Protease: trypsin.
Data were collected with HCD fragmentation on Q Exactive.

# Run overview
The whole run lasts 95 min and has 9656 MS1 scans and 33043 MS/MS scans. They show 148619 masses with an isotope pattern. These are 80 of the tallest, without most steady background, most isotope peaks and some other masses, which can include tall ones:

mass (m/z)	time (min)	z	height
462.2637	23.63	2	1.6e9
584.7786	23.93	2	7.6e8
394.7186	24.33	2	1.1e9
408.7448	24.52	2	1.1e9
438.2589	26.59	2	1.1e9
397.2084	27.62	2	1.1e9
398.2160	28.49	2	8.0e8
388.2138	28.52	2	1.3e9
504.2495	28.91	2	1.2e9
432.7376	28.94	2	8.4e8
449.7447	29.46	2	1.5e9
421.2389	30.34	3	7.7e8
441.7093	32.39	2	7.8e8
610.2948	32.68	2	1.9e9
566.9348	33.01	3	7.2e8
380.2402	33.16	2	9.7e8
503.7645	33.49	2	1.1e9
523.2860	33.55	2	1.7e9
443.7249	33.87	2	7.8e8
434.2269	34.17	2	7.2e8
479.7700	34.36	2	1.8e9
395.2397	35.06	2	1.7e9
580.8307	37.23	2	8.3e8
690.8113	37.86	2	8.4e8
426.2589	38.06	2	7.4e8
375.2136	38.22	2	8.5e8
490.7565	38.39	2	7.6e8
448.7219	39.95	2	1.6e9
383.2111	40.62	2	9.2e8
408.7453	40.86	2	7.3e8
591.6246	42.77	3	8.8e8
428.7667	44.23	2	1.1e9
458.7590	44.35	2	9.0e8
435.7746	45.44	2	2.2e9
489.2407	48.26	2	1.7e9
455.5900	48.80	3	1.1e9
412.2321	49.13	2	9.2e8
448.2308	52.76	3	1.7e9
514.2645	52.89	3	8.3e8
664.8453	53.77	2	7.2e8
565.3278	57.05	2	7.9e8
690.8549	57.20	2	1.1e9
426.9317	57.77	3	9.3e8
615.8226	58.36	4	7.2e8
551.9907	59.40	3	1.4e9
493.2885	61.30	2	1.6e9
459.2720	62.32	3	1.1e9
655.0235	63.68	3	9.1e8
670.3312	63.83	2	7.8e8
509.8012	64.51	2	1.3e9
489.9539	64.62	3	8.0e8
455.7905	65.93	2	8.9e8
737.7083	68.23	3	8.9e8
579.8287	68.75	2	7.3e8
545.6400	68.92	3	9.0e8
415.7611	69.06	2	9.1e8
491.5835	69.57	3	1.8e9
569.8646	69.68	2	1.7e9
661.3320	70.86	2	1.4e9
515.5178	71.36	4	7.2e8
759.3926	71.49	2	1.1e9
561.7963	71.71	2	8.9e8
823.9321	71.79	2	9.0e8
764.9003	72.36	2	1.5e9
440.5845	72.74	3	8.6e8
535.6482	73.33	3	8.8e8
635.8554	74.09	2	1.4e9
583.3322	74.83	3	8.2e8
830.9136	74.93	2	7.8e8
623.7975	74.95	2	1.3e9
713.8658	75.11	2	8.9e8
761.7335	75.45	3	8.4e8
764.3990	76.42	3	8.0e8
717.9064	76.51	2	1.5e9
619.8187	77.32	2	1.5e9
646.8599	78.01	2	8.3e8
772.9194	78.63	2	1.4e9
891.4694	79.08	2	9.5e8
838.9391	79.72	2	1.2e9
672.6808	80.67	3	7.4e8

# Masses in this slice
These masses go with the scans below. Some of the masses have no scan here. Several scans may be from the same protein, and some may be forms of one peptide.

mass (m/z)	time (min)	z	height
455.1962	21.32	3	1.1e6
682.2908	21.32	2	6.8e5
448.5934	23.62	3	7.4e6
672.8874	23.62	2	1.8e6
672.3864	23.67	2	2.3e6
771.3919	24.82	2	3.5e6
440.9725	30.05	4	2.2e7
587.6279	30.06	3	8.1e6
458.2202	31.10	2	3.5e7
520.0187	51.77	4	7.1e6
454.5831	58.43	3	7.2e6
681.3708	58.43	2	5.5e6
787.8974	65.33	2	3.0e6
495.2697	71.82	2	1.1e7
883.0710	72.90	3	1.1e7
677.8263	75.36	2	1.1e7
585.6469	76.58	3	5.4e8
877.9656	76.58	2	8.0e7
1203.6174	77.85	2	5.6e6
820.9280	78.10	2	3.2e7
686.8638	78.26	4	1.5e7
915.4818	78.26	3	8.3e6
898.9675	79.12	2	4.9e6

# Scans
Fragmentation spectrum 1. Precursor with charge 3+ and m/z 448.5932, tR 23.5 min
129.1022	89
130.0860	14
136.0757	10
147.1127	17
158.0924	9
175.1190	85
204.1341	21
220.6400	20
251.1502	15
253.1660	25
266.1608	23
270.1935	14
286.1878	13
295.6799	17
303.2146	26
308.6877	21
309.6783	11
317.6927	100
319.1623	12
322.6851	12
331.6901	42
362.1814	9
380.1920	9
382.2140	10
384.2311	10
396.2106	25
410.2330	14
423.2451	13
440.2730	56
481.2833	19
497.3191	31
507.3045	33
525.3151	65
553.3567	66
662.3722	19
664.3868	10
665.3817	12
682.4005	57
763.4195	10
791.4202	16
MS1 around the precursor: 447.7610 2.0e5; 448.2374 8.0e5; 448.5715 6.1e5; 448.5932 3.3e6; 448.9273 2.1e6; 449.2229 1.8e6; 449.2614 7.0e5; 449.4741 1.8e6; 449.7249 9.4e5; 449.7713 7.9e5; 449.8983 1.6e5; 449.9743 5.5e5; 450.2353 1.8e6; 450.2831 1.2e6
Fragment assignments:
| m/z | ion |
|---|---|
| 175.1190 | y1 |
| 303.2146 | y2 |
| 440.2730 | y3 |
| 220.6400 | y3++ |
| 553.3567 | y4 |
| 682.4005 | y5 |
| 410.2330 | y6++ |
| 270.1935 | b2 |
| 525.3151 | b5 |
| 662.3722 | b6 |
| 331.6901 | b6++ |
| 791.4202 | b7 |
| 396.2106 | b7++ |
| 158.0924 | y1-NH3 |
| 286.1878 | y2-NH3 |
| 423.2451 | y3-NH3 |
| 664.3868 | y5-H2O |
| 253.1660 | b2-NH3 |
| 507.3045 | b5-H2O |
| 322.6851 | b6-H2O++ |
| 497.3191 | a5 |
| 763.4195 | a7 |
| 251.1502 | int(LH) |
| 266.1608 | int(HK) |
| 362.1814 | int(HEL-H2O) |
| 380.1920 | int(HEL) |
Match: IRGPTHELHKR (prob. 0.99)

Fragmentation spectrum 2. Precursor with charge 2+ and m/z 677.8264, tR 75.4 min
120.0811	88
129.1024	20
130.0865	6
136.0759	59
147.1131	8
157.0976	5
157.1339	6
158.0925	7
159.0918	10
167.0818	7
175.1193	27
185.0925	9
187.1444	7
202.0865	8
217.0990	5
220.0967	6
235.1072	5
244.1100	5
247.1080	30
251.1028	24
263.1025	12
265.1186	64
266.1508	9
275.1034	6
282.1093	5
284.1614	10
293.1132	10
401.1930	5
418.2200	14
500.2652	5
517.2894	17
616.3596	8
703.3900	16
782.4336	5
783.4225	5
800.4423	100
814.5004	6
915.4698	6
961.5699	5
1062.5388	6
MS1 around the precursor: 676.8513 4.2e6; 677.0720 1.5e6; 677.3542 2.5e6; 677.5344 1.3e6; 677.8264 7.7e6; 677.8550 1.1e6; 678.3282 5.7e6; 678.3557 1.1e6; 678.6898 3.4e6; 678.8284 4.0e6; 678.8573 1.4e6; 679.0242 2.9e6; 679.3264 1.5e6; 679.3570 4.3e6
Fragment assignments:
| m/z | ion |
|---|---|
| 175.1193 | y1 |
| 418.2200 | y3 |
| 517.2894 | y4 |
| 616.3596 | y5 |
| 703.3900 | y6 |
| 800.4423 | y7 |
| 915.4698 | y8 |
| 1062.5388 | y9 |
| 293.1132 | b2 |
| 158.0925 | y1-NH3 |
| 401.1930 | y3-NH3 |
| 500.2652 | y4-NH3 |
| 782.4336 | y7-H2O |
| 783.4225 | y7-NH3 |
| 275.1034 | b2-H2O |
| 265.1186 | a2 |
| 129.1024 | int(VG-CO) |
| 157.0976 | int(VG) |
| 167.0818 | int(PS-H2O) |
| 185.0925 | int(PS) |
| 235.1072 | int(FD-CO) |
| 244.1100 | int(GW) |
| 263.1025 | int(FD) |
| 266.1508 | int(PSV-H2O) |
| 284.1614 | int(PSV) |
| 120.0811 | immonium F |
| 136.0759 | immonium Y |
| 159.0918 | immonium W |
Match: EYFDPSVVGWR (prob. 0.99)

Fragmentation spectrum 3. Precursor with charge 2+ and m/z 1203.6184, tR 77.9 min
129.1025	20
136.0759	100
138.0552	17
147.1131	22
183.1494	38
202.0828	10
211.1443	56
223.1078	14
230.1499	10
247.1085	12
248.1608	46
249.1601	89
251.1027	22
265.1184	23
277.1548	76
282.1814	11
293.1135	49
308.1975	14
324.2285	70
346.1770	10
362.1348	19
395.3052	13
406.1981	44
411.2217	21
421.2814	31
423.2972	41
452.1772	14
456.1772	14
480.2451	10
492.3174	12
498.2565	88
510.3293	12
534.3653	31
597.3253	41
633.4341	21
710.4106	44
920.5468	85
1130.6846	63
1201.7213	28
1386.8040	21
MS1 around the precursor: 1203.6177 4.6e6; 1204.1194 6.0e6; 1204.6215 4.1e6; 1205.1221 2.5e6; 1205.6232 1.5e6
Fragment assignments:
| m/z | ion |
|---|---|
| 147.1131 | y1 |
| 248.1608 | y2 |
| 411.2217 | y3 |
| 498.2565 | y4 |
| 597.3253 | y5 |
| 710.4106 | y6 |
| 920.5468 | y8 |
| 1130.6846 | y10 |
| 1201.7213 | y11 |
| 1386.8040 | y13 |
| 277.1548 | b2 |
| 406.1981 | b3 |
| 129.1025 | y1-H2O |
| 230.1499 | y2-H2O |
| 480.2451 | y4-H2O |
| 249.1601 | a2 |
| 183.1494 | int(PL-CO) |
| 202.0828 | int(SN) |
| 211.1443 | int(PL) |
| 223.1078 | int(YS-CO) |
| 247.1085 | int(YT-H2O) |
| 251.1027 | int(YS) |
| 265.1184 | int(YT) |
| 282.1814 | int(APL) |
| 293.1135 | int(YE) |
| 308.1975 | int(PLP) |
| 324.2285 | int(LPI) |
| 421.2814 | int(PLPI) |
| 423.2972 | int(PILV) |
| 452.1772 | int(YSSN) |
| 456.1772 | int(YEY) |
| 510.3293 | int(PILVS) |
| 534.3653 | int(PLPIL) |
| 633.4341 | int(PLPILV) |
| 136.0759 | immonium Y |
Match: LYEYSSNYGQAPLPILVSYTK (prob. 0.99)

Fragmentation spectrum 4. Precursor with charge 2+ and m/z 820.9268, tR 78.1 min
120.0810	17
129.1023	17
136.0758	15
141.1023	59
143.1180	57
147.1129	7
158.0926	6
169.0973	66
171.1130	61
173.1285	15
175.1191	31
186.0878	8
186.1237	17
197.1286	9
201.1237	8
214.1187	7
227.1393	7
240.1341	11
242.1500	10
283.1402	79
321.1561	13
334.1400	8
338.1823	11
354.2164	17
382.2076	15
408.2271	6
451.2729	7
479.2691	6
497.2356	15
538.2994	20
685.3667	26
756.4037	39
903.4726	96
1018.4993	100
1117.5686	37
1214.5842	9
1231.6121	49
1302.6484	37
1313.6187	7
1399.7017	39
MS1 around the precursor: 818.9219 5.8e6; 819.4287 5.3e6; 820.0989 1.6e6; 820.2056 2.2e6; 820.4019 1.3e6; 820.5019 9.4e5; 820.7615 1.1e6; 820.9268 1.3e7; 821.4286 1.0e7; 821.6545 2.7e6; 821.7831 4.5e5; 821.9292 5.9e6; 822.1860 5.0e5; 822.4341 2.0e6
Fragment assignments:
| m/z | ion |
|---|---|
| 175.1191 | y1 |
| 338.1823 | y2 |
| 538.2994 | y4 |
| 685.3667 | y5 |
| 756.4037 | y6 |
| 903.4726 | y7 |
| 1018.4993 | y8 |
| 1117.5686 | y9 |
| 1231.6121 | y10 |
| 1302.6484 | y11 |
| 1399.7017 | y12 |
| 171.1130 | b2 |
| 242.1500 | b3 |
| 158.0926 | y1-NH3 |
| 321.1561 | y2-NH3 |
| 1214.5842 | y10-NH3 |
| 143.1180 | a2 |
| 141.1023 | int(AP-CO) |
| 169.0973 | int(AP) |
| 173.1285 | int(SL-CO) |
| 186.0878 | int(AN) |
| 186.1237 | int(NV-CO) |
| 201.1237 | int(SL) |
| 214.1187 | int(NV) |
| 240.1341 | int(APA) |
| 283.1402 | int(PAN) |
| 334.1400 | int(DFA) |
| 382.2076 | int(PANV) |
| 497.2356 | int(PANVD) |
| 120.0810 | immonium F |
| 136.0758 | immonium Y |
Match: GLAPANVDFAFSLYR (prob. 0.99)

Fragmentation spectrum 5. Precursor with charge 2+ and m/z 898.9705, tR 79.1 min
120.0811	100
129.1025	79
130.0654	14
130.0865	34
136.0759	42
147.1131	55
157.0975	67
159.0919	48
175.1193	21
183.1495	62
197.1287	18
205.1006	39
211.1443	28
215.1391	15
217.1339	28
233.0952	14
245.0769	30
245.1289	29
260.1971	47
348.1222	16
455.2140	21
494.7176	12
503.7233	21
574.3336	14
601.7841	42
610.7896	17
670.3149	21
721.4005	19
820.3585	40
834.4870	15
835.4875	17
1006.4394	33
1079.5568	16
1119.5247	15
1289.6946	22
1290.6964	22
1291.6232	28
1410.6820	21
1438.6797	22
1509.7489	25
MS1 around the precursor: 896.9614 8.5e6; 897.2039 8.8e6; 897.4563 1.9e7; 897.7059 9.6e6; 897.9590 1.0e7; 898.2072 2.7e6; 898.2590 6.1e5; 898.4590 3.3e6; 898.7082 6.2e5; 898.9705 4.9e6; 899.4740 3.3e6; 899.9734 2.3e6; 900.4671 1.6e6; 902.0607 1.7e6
Fragment assignments:
| m/z | ion |
|---|---|
| 147.1131 | y1 |
| 260.1971 | y2 |
| 820.3585 | b7 |
| 1006.4394 | b8 |
| 503.7233 | b8++ |
| 1119.5247 | b9 |
| 610.7896 | b10++ |
| 1438.6797 | b12 |
| 129.1025 | y1-H2O |
| 130.0865 | y1-NH3 |
| 494.7176 | b8-H2O++ |
| 601.7841 | b10-H2O++ |
| 1410.6820 | a12 |
| 197.1287 | int(LT-H2O) |
| 215.1391 | int(LT) |
| 120.0811 | immonium F |
| 136.0759 | immonium Y |
| 159.0919 | immonium W |
Match: (+42.01)-YRGEGNTWLTAFVLK (prob. 0.30)

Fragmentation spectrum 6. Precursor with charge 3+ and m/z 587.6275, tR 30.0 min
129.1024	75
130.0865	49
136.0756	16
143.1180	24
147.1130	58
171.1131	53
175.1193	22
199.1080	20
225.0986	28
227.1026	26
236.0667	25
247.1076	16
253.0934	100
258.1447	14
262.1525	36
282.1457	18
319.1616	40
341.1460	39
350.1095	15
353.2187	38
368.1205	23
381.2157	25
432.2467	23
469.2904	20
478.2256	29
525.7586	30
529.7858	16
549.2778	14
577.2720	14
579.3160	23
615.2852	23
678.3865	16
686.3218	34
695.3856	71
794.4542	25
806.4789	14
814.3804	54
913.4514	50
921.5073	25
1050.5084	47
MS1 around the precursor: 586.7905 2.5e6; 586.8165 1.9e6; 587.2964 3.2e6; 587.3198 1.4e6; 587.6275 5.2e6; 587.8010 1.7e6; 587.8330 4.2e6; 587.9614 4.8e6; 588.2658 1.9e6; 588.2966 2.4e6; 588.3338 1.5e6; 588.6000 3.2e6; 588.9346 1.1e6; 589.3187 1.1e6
Fragment assignments:
| m/z | ion |
|---|---|
| 175.1193 | y1 |
| 262.1525 | y2 |
| 478.2256 | y4 |
| 615.2852 | y5 |
| 686.3218 | y6 |
| 814.3804 | y7 |
| 913.4514 | y8 |
| 1050.5084 | y9 |
| 525.7586 | y9++ |
| 171.1131 | b2 |
| 258.1447 | b3 |
| 143.1180 | a2 |
| 341.1460 | int(PEN) |
Match: LGSPENIHVQAHSESR (prob. 0.99)

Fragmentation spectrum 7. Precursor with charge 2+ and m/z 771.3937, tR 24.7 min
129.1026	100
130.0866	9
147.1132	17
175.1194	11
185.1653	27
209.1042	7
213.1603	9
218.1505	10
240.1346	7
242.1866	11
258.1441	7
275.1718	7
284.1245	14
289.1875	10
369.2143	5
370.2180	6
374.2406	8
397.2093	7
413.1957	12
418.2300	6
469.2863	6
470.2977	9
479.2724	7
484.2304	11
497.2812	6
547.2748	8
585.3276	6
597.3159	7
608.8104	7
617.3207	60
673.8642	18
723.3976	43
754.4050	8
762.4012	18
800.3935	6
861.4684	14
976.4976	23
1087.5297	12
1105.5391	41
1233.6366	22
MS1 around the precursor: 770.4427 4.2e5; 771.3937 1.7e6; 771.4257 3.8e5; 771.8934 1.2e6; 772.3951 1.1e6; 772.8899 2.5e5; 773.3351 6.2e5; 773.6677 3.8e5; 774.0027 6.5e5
Fragment assignments:
| m/z | ion |
|---|---|
| 147.1132 | y1 |
| 129.1026 | y1-H2O |
| 130.0866 | y1-NH3 |
| 413.1957 | y4-NH3 |
| 762.4012 | precursor-H2O++ |
Match: KDEKKPGEAEGEPK (prob. 0.45); alternatively PVFPTC(+57.02)PVPEEAAK (prob. 0.20)
Different peptides fit this precursor.

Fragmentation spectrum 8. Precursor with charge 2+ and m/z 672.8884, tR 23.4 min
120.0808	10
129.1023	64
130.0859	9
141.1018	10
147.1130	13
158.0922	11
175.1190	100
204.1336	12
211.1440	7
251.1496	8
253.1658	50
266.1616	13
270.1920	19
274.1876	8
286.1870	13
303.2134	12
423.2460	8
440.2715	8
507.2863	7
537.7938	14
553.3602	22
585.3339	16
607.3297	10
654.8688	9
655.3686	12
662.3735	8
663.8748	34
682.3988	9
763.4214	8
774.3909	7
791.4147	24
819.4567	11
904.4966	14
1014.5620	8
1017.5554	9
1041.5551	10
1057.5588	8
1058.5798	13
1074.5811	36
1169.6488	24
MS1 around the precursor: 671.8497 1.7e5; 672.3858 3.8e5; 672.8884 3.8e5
Fragment assignments:
| m/z | ion |
|---|---|
| 175.1190 | y1 |
| 303.2134 | y2 |
| 440.2715 | y3 |
| 553.3602 | y4 |
| 682.3988 | y5 |
| 819.4567 | y6 |
| 1017.5554 | y8 |
| 1074.5811 | y9 |
| 537.7938 | y9++ |
| 270.1920 | b2 |
| 662.3735 | b6 |
| 791.4147 | b7 |
| 904.4966 | b8 |
| 1041.5551 | b9 |
| 1169.6488 | b10 |
| 585.3339 | b10++ |
| 158.0922 | y1-NH3 |
| 286.1870 | y2-NH3 |
| 423.2460 | y3-NH3 |
| 1057.5588 | y9-NH3 |
| 607.3297 | y10-NH3++ |
| 253.1658 | b2-NH3 |
| 774.3909 | b7-NH3 |
| 763.4214 | a7 |
| 663.8748 | precursor-NH3++ |
| 251.1496 | int(LH) |
| 266.1616 | int(HK) |
Match: IRGPTHELHKR with an M+1 precursor (prob. 0.99)

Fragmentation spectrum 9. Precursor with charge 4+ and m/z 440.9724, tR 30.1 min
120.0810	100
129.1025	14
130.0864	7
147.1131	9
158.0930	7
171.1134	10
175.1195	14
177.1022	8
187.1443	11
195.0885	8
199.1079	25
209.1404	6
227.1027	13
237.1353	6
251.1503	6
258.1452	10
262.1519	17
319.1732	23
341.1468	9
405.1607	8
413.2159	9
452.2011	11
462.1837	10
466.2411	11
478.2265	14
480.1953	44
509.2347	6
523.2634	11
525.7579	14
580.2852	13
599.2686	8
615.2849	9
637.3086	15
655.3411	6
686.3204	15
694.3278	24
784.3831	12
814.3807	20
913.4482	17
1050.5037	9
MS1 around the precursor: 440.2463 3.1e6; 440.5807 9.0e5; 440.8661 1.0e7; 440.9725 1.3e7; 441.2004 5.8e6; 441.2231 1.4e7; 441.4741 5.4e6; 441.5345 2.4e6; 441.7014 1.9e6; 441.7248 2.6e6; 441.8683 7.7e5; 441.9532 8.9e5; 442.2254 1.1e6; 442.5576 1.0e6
Same neutral mass as scan 6, at another charge and at about the same time. The peaks in common include that scan's y2, y4, y5, y6, y7, y8, y9 and y9++.
Fragment assignments:
| m/z | ion |
|---|---|
| 175.1195 | y1 |
| 262.1519 | y2 |
| 478.2265 | y4 |
| 615.2849 | y5 |
| 686.3204 | y6 |
| 814.3807 | y7 |
| 913.4482 | y8 |
| 1050.5037 | y9 |
| 525.7579 | y9++ |
| 171.1134 | b2 |
| 258.1452 | b3 |
| 158.0930 | y1-NH3 |
| 341.1468 | int(PEN) |
Match: LGSPENIHVQAHSESR (prob. 0.99)
Likely interfering peptide: HGGGGGGFGGGGFGSR [z=3] - b2 195.0885, y3 319.1732, y4 466.2411, b7 480.1953, y5 523.2634, y6 580.2852, y7 637.3086, y8 694.3278

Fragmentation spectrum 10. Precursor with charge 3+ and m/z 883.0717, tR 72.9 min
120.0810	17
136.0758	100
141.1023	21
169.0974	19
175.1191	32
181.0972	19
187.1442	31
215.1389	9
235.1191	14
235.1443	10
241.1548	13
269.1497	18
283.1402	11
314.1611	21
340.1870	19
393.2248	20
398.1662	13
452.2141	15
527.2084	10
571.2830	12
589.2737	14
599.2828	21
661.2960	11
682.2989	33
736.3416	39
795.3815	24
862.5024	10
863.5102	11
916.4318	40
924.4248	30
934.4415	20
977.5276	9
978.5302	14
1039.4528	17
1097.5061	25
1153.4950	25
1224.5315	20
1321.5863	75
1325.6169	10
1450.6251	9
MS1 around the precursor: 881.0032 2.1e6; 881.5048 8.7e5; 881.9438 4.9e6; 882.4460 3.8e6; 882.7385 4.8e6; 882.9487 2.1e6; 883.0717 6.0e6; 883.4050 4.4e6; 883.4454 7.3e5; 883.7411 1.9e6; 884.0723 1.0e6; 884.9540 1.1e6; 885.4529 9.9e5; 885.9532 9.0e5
Fragment assignments:
| m/z | ion |
|---|---|
| 175.1191 | y1 |
| 393.2248 | y3 |
| 682.2989 | y5 |
| 795.3815 | y6 |
| 924.4248 | y7 |
| 1039.4528 | y8 |
| 1153.4950 | y9 |
| 1224.5315 | y10 |
| 1321.5863 | y11 |
| 661.2960 | y11++ |
| 1450.6251 | y12 |
| 235.1191 | b2 |
| 589.2737 | b5 |
| 736.3416 | b6 |
| 934.4415 | b8 |
| 1097.5061 | b9 |
| 1325.6169 | b11 |
| 314.1611 | b3-H2O |
| 916.4318 | b8-H2O |
| 141.1023 | int(PA-CO) |
| 169.0974 | int(PA) |
| 283.1402 | int(PAN) |
| 398.1662 | int(PAND) |
| 452.2141 | int(PPQE) |
| 527.2084 | int(PANDE) |
| 599.2828 | int(PPQEF) |
| 120.0810 | immonium F |
| 136.0758 | immonium Y |
Match: HPPQEFPTYVEPANDEIC(+57.02)EAFR with an M+1 precursor (prob. 0.99)

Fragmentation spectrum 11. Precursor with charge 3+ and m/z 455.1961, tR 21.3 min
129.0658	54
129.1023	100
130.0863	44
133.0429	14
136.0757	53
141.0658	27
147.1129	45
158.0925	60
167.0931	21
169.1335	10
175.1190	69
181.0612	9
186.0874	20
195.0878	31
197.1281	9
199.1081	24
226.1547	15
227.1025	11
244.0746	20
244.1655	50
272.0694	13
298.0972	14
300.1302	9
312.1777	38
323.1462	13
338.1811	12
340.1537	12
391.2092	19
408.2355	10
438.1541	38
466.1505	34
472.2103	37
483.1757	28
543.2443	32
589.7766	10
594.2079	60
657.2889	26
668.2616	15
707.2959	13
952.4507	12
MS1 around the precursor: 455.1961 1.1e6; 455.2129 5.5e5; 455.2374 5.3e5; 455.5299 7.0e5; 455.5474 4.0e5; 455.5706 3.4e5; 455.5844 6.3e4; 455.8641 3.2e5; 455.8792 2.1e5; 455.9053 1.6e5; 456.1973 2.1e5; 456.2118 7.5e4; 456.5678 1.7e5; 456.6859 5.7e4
Fragment assignments:
| m/z | ion |
|---|---|
| 175.1190 | y1 |
| 312.1777 | y2 |
| 472.2103 | y3 |
| 543.2443 | y4 |
| 657.2889 | y5 |
| 272.0694 | b2 |
| 466.1505 | b4 |
| 594.2079 | b5 |
| 707.2959 | b6 |
| 158.0925 | y1-NH3 |
| 244.0746 | a2 |
| 438.1541 | a4 |
| 323.1462 | int(GHQ) |
| 483.1757 | int(C(+57.02)GHQ) |
| 133.0429 | immonium C(cam) |
Match: (-17.03)-QC(+57.02)GHQINAC(+57.02)HR (prob. 0.99)

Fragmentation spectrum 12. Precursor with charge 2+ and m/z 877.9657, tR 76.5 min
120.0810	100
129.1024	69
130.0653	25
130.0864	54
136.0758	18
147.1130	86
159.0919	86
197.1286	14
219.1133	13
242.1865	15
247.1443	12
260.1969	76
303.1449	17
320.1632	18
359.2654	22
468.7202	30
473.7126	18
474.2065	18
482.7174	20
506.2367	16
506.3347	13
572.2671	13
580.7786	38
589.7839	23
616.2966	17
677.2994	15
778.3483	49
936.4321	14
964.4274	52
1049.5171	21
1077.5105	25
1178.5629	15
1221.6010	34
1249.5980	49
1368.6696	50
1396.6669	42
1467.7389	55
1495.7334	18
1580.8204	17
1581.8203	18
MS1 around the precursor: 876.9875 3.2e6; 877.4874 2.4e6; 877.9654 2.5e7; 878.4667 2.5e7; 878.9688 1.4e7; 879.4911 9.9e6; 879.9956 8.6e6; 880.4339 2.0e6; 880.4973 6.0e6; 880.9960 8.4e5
Fragment assignments:
| m/z | ion |
|---|---|
| 147.1130 | y1 |
| 260.1969 | y2 |
| 359.2654 | y3 |
| 506.3347 | y4 |
| 506.2367 | b4 |
| 677.2994 | b6 |
| 778.3483 | b7 |
| 964.4274 | b8 |
| 482.7174 | b8++ |
| 1077.5105 | b9 |
| 1178.5629 | b10 |
| 589.7839 | b10++ |
| 1249.5980 | b11 |
| 1396.6669 | b12 |
| 1495.7334 | b13 |
| 129.1024 | y1-H2O |
| 130.0864 | y1-NH3 |
| 242.1865 | y2-H2O |
| 303.1449 | b2-NH3 |
| 473.7126 | b8-H2O++ |
| 474.2065 | b8-NH3++ |
| 580.7786 | b10-H2O++ |
| 616.2966 | b11-H2O++ |
| 936.4321 | a8 |
| 1049.5171 | a9 |
| 1221.6010 | a11 |
| 1368.6696 | a12 |
| 1467.7389 | a13 |
| 219.1133 | int(AF) |
| 247.1443 | int(FV) |
| 320.1632 | int(TAF) |
| 120.0810 | immonium F |
| 136.0758 | immonium Y |
| 159.0919 | immonium W |
Match: YRGEGNTWLTAFVLK (prob. 0.99)

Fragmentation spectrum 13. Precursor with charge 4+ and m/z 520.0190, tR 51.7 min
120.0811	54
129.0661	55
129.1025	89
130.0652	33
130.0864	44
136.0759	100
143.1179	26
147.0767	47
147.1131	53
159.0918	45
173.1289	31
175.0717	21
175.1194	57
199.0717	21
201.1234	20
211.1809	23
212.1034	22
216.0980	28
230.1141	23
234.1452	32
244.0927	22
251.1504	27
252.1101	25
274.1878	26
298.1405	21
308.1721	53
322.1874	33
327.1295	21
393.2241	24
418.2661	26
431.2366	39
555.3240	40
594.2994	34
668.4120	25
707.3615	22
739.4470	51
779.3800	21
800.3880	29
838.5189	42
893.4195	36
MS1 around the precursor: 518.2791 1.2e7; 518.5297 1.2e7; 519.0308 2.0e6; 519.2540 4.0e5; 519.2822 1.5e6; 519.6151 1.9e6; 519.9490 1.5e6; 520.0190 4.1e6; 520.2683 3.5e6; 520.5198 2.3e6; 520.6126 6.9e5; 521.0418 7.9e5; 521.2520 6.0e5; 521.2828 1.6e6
Fragment assignments:
| m/z | ion |
|---|---|
| 175.1194 | y1 |
| 431.2366 | y3 |
| 594.2994 | y4 |
| 779.3800 | y6 |
| 893.4195 | y7 |
| 308.1721 | b3 |
| 707.3615 | b6 |
| 143.1179 | a2 |
| 136.0759 | immonium Y |
| 159.0918 | immonium W |
Match: AVHVNWLINHNNAYQQR (prob. 0.90)

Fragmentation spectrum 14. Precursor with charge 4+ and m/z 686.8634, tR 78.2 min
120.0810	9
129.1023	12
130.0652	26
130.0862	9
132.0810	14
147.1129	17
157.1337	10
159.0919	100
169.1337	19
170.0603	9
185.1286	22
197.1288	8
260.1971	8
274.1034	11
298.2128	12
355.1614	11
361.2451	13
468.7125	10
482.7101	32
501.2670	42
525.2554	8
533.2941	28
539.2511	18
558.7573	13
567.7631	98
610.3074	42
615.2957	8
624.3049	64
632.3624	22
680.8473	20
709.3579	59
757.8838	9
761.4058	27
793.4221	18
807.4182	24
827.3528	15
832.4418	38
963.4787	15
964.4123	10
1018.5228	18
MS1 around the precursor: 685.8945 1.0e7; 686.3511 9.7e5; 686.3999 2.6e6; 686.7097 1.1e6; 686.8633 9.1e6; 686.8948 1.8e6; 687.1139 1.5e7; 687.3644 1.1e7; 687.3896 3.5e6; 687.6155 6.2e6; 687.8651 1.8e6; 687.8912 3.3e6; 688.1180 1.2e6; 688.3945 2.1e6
Fragment assignments:
| m/z | ion |
|---|---|
| 147.1129 | y1 |
| 260.1971 | y2 |
| 361.2451 | y3 |
| 533.2941 | y5 |
| 632.3624 | y6 |
| 761.4058 | y7 |
| 832.4418 | y8 |
| 1018.5228 | y9 |
| 827.3528 | b7 |
| 964.4123 | b8 |
| 482.7101 | b8++ |
| 539.2511 | b9++ |
| 567.7631 | b10++ |
| 624.3049 | b11++ |
| 680.8473 | b12++ |
| 709.3579 | b13++ |
| 757.8838 | b14++ |
| 807.4182 | b15++ |
| 129.1023 | y1-H2O |
| 130.0862 | y1-NH3 |
| 558.7573 | b10-H2O++ |
| 615.2957 | b11-H2O++ |
| 169.1337 | int(PV-CO) |
| 197.1288 | int(PV) |
| 274.1034 | int(GDT) |
| 159.0919 | immonium W |
Match: ERGPEEEHLGLLGPVIWAEVGDTIK (prob. 0.99)

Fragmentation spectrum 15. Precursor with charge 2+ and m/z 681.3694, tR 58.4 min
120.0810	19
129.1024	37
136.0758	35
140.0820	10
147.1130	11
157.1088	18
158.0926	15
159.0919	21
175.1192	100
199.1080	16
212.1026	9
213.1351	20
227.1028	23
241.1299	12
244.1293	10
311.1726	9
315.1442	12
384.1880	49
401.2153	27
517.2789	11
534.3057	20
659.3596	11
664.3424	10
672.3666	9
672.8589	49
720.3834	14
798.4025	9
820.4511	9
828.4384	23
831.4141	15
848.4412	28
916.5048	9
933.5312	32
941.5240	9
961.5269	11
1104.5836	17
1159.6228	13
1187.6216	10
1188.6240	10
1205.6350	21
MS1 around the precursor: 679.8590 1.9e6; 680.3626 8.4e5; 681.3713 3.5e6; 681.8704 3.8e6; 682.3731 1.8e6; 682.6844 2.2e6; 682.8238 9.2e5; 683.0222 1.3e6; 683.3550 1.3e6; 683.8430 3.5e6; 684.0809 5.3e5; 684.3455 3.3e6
Fragment assignments:
| m/z | ion |
|---|---|
| 175.1192 | y1 |
| 401.2153 | y3 |
| 828.4384 | y6 |
| 941.5240 | y7 |
| 1104.5836 | y8 |
| 1205.6350 | y9 |
| 534.3057 | b4 |
| 720.3834 | b5 |
| 848.4412 | b6 |
| 961.5269 | b7 |
| 1187.6216 | b9 |
| 157.1088 | y1-H2O |
| 158.0926 | y1-NH3 |
| 384.1880 | y3-NH3 |
| 241.1299 | b2-NH3 |
| 517.2789 | b4-NH3 |
| 831.4141 | b6-NH3 |
| 820.4511 | a6 |
| 933.5312 | a7 |
| 1159.6228 | a9 |
| 672.3666 | precursor-H2O++ |
| 672.8589 | precursor-NH3++ |
| 199.1080 | int(PE-CO) |
| 227.1028 | int(PE) |
| 315.1442 | int(WQ) |
| 136.0758 | immonium Y |
| 159.0919 | immonium W |
| 1188.6240 | b9 M+1 |
Match: RTYIWQIPER (prob. 0.99)

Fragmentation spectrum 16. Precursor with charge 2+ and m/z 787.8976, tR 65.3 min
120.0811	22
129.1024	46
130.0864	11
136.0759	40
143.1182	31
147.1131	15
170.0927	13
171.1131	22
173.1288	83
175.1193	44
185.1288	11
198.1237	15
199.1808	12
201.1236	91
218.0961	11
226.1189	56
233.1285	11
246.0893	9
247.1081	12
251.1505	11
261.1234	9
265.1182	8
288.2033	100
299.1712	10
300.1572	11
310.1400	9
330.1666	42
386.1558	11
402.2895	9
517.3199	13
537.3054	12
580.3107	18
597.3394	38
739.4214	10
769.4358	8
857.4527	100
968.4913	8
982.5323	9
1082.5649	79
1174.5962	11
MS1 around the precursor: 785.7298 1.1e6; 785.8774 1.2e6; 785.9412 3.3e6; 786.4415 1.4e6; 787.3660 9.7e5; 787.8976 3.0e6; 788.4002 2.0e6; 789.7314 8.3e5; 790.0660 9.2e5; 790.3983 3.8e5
Fragment assignments:
| m/z | ion |
|---|---|
| 175.1193 | y1 |
| 288.2033 | y2 |
| 597.3394 | y5 |
| 857.4527 | y7 |
| 1082.5649 | y9 |
| 201.1236 | b2 |
| 330.1666 | b3 |
| 580.3107 | y5-NH3 |
| 968.4913 | y8-NH3 |
| 173.1288 | a2 |
| 198.1237 | int(PQ-CO) |
| 226.1189 | int(PQ) |
| 233.1285 | int(YP-CO) |
| 261.1234 | int(YP) |
| 310.1400 | int(PPD) |
| 136.0759 | immonium Y |
Match: SLEYPQPYPPDLR (prob. 0.99)

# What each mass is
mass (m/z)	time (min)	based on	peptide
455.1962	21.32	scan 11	(-17.03)-QC(+57.02)GHQINAC(+57.02)HR
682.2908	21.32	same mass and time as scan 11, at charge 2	(-17.03)-QC(+57.02)GHQINAC(+57.02)HR
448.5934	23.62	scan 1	IRGPTHELHKR
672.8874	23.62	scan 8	IRGPTHELHKR with an M+1 precursor
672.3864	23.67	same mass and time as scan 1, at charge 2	IRGPTHELHKR
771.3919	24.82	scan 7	KDEKKPGEAEGEPK (only a guess)
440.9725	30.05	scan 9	LGSPENIHVQAHSESR
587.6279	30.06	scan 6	LGSPENIHVQAHSESR
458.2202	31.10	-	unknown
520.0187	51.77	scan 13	AVHVNWLINHNNAYQQR
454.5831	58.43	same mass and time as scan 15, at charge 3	RTYIWQIPER
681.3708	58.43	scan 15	RTYIWQIPER
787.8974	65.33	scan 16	SLEYPQPYPPDLR
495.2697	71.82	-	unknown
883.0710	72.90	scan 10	HPPQEFPTYVEPANDEIC(+57.02)EAFR with an M+1 precursor
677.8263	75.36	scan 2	EYFDPSVVGWR
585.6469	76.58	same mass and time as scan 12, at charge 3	YRGEGNTWLTAFVLK
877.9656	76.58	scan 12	YRGEGNTWLTAFVLK
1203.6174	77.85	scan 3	LYEYSSNYGQAPLPILVSYTK
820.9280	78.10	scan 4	GLAPANVDFAFSLYR
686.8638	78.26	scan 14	ERGPEEEHLGLLGPVIWAEVGDTIK
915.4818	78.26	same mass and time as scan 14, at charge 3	ERGPEEEHLGLLGPVIWAEVGDTIK
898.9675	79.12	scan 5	(+42.01)-YRGEGNTWLTAFVLK (only a guess)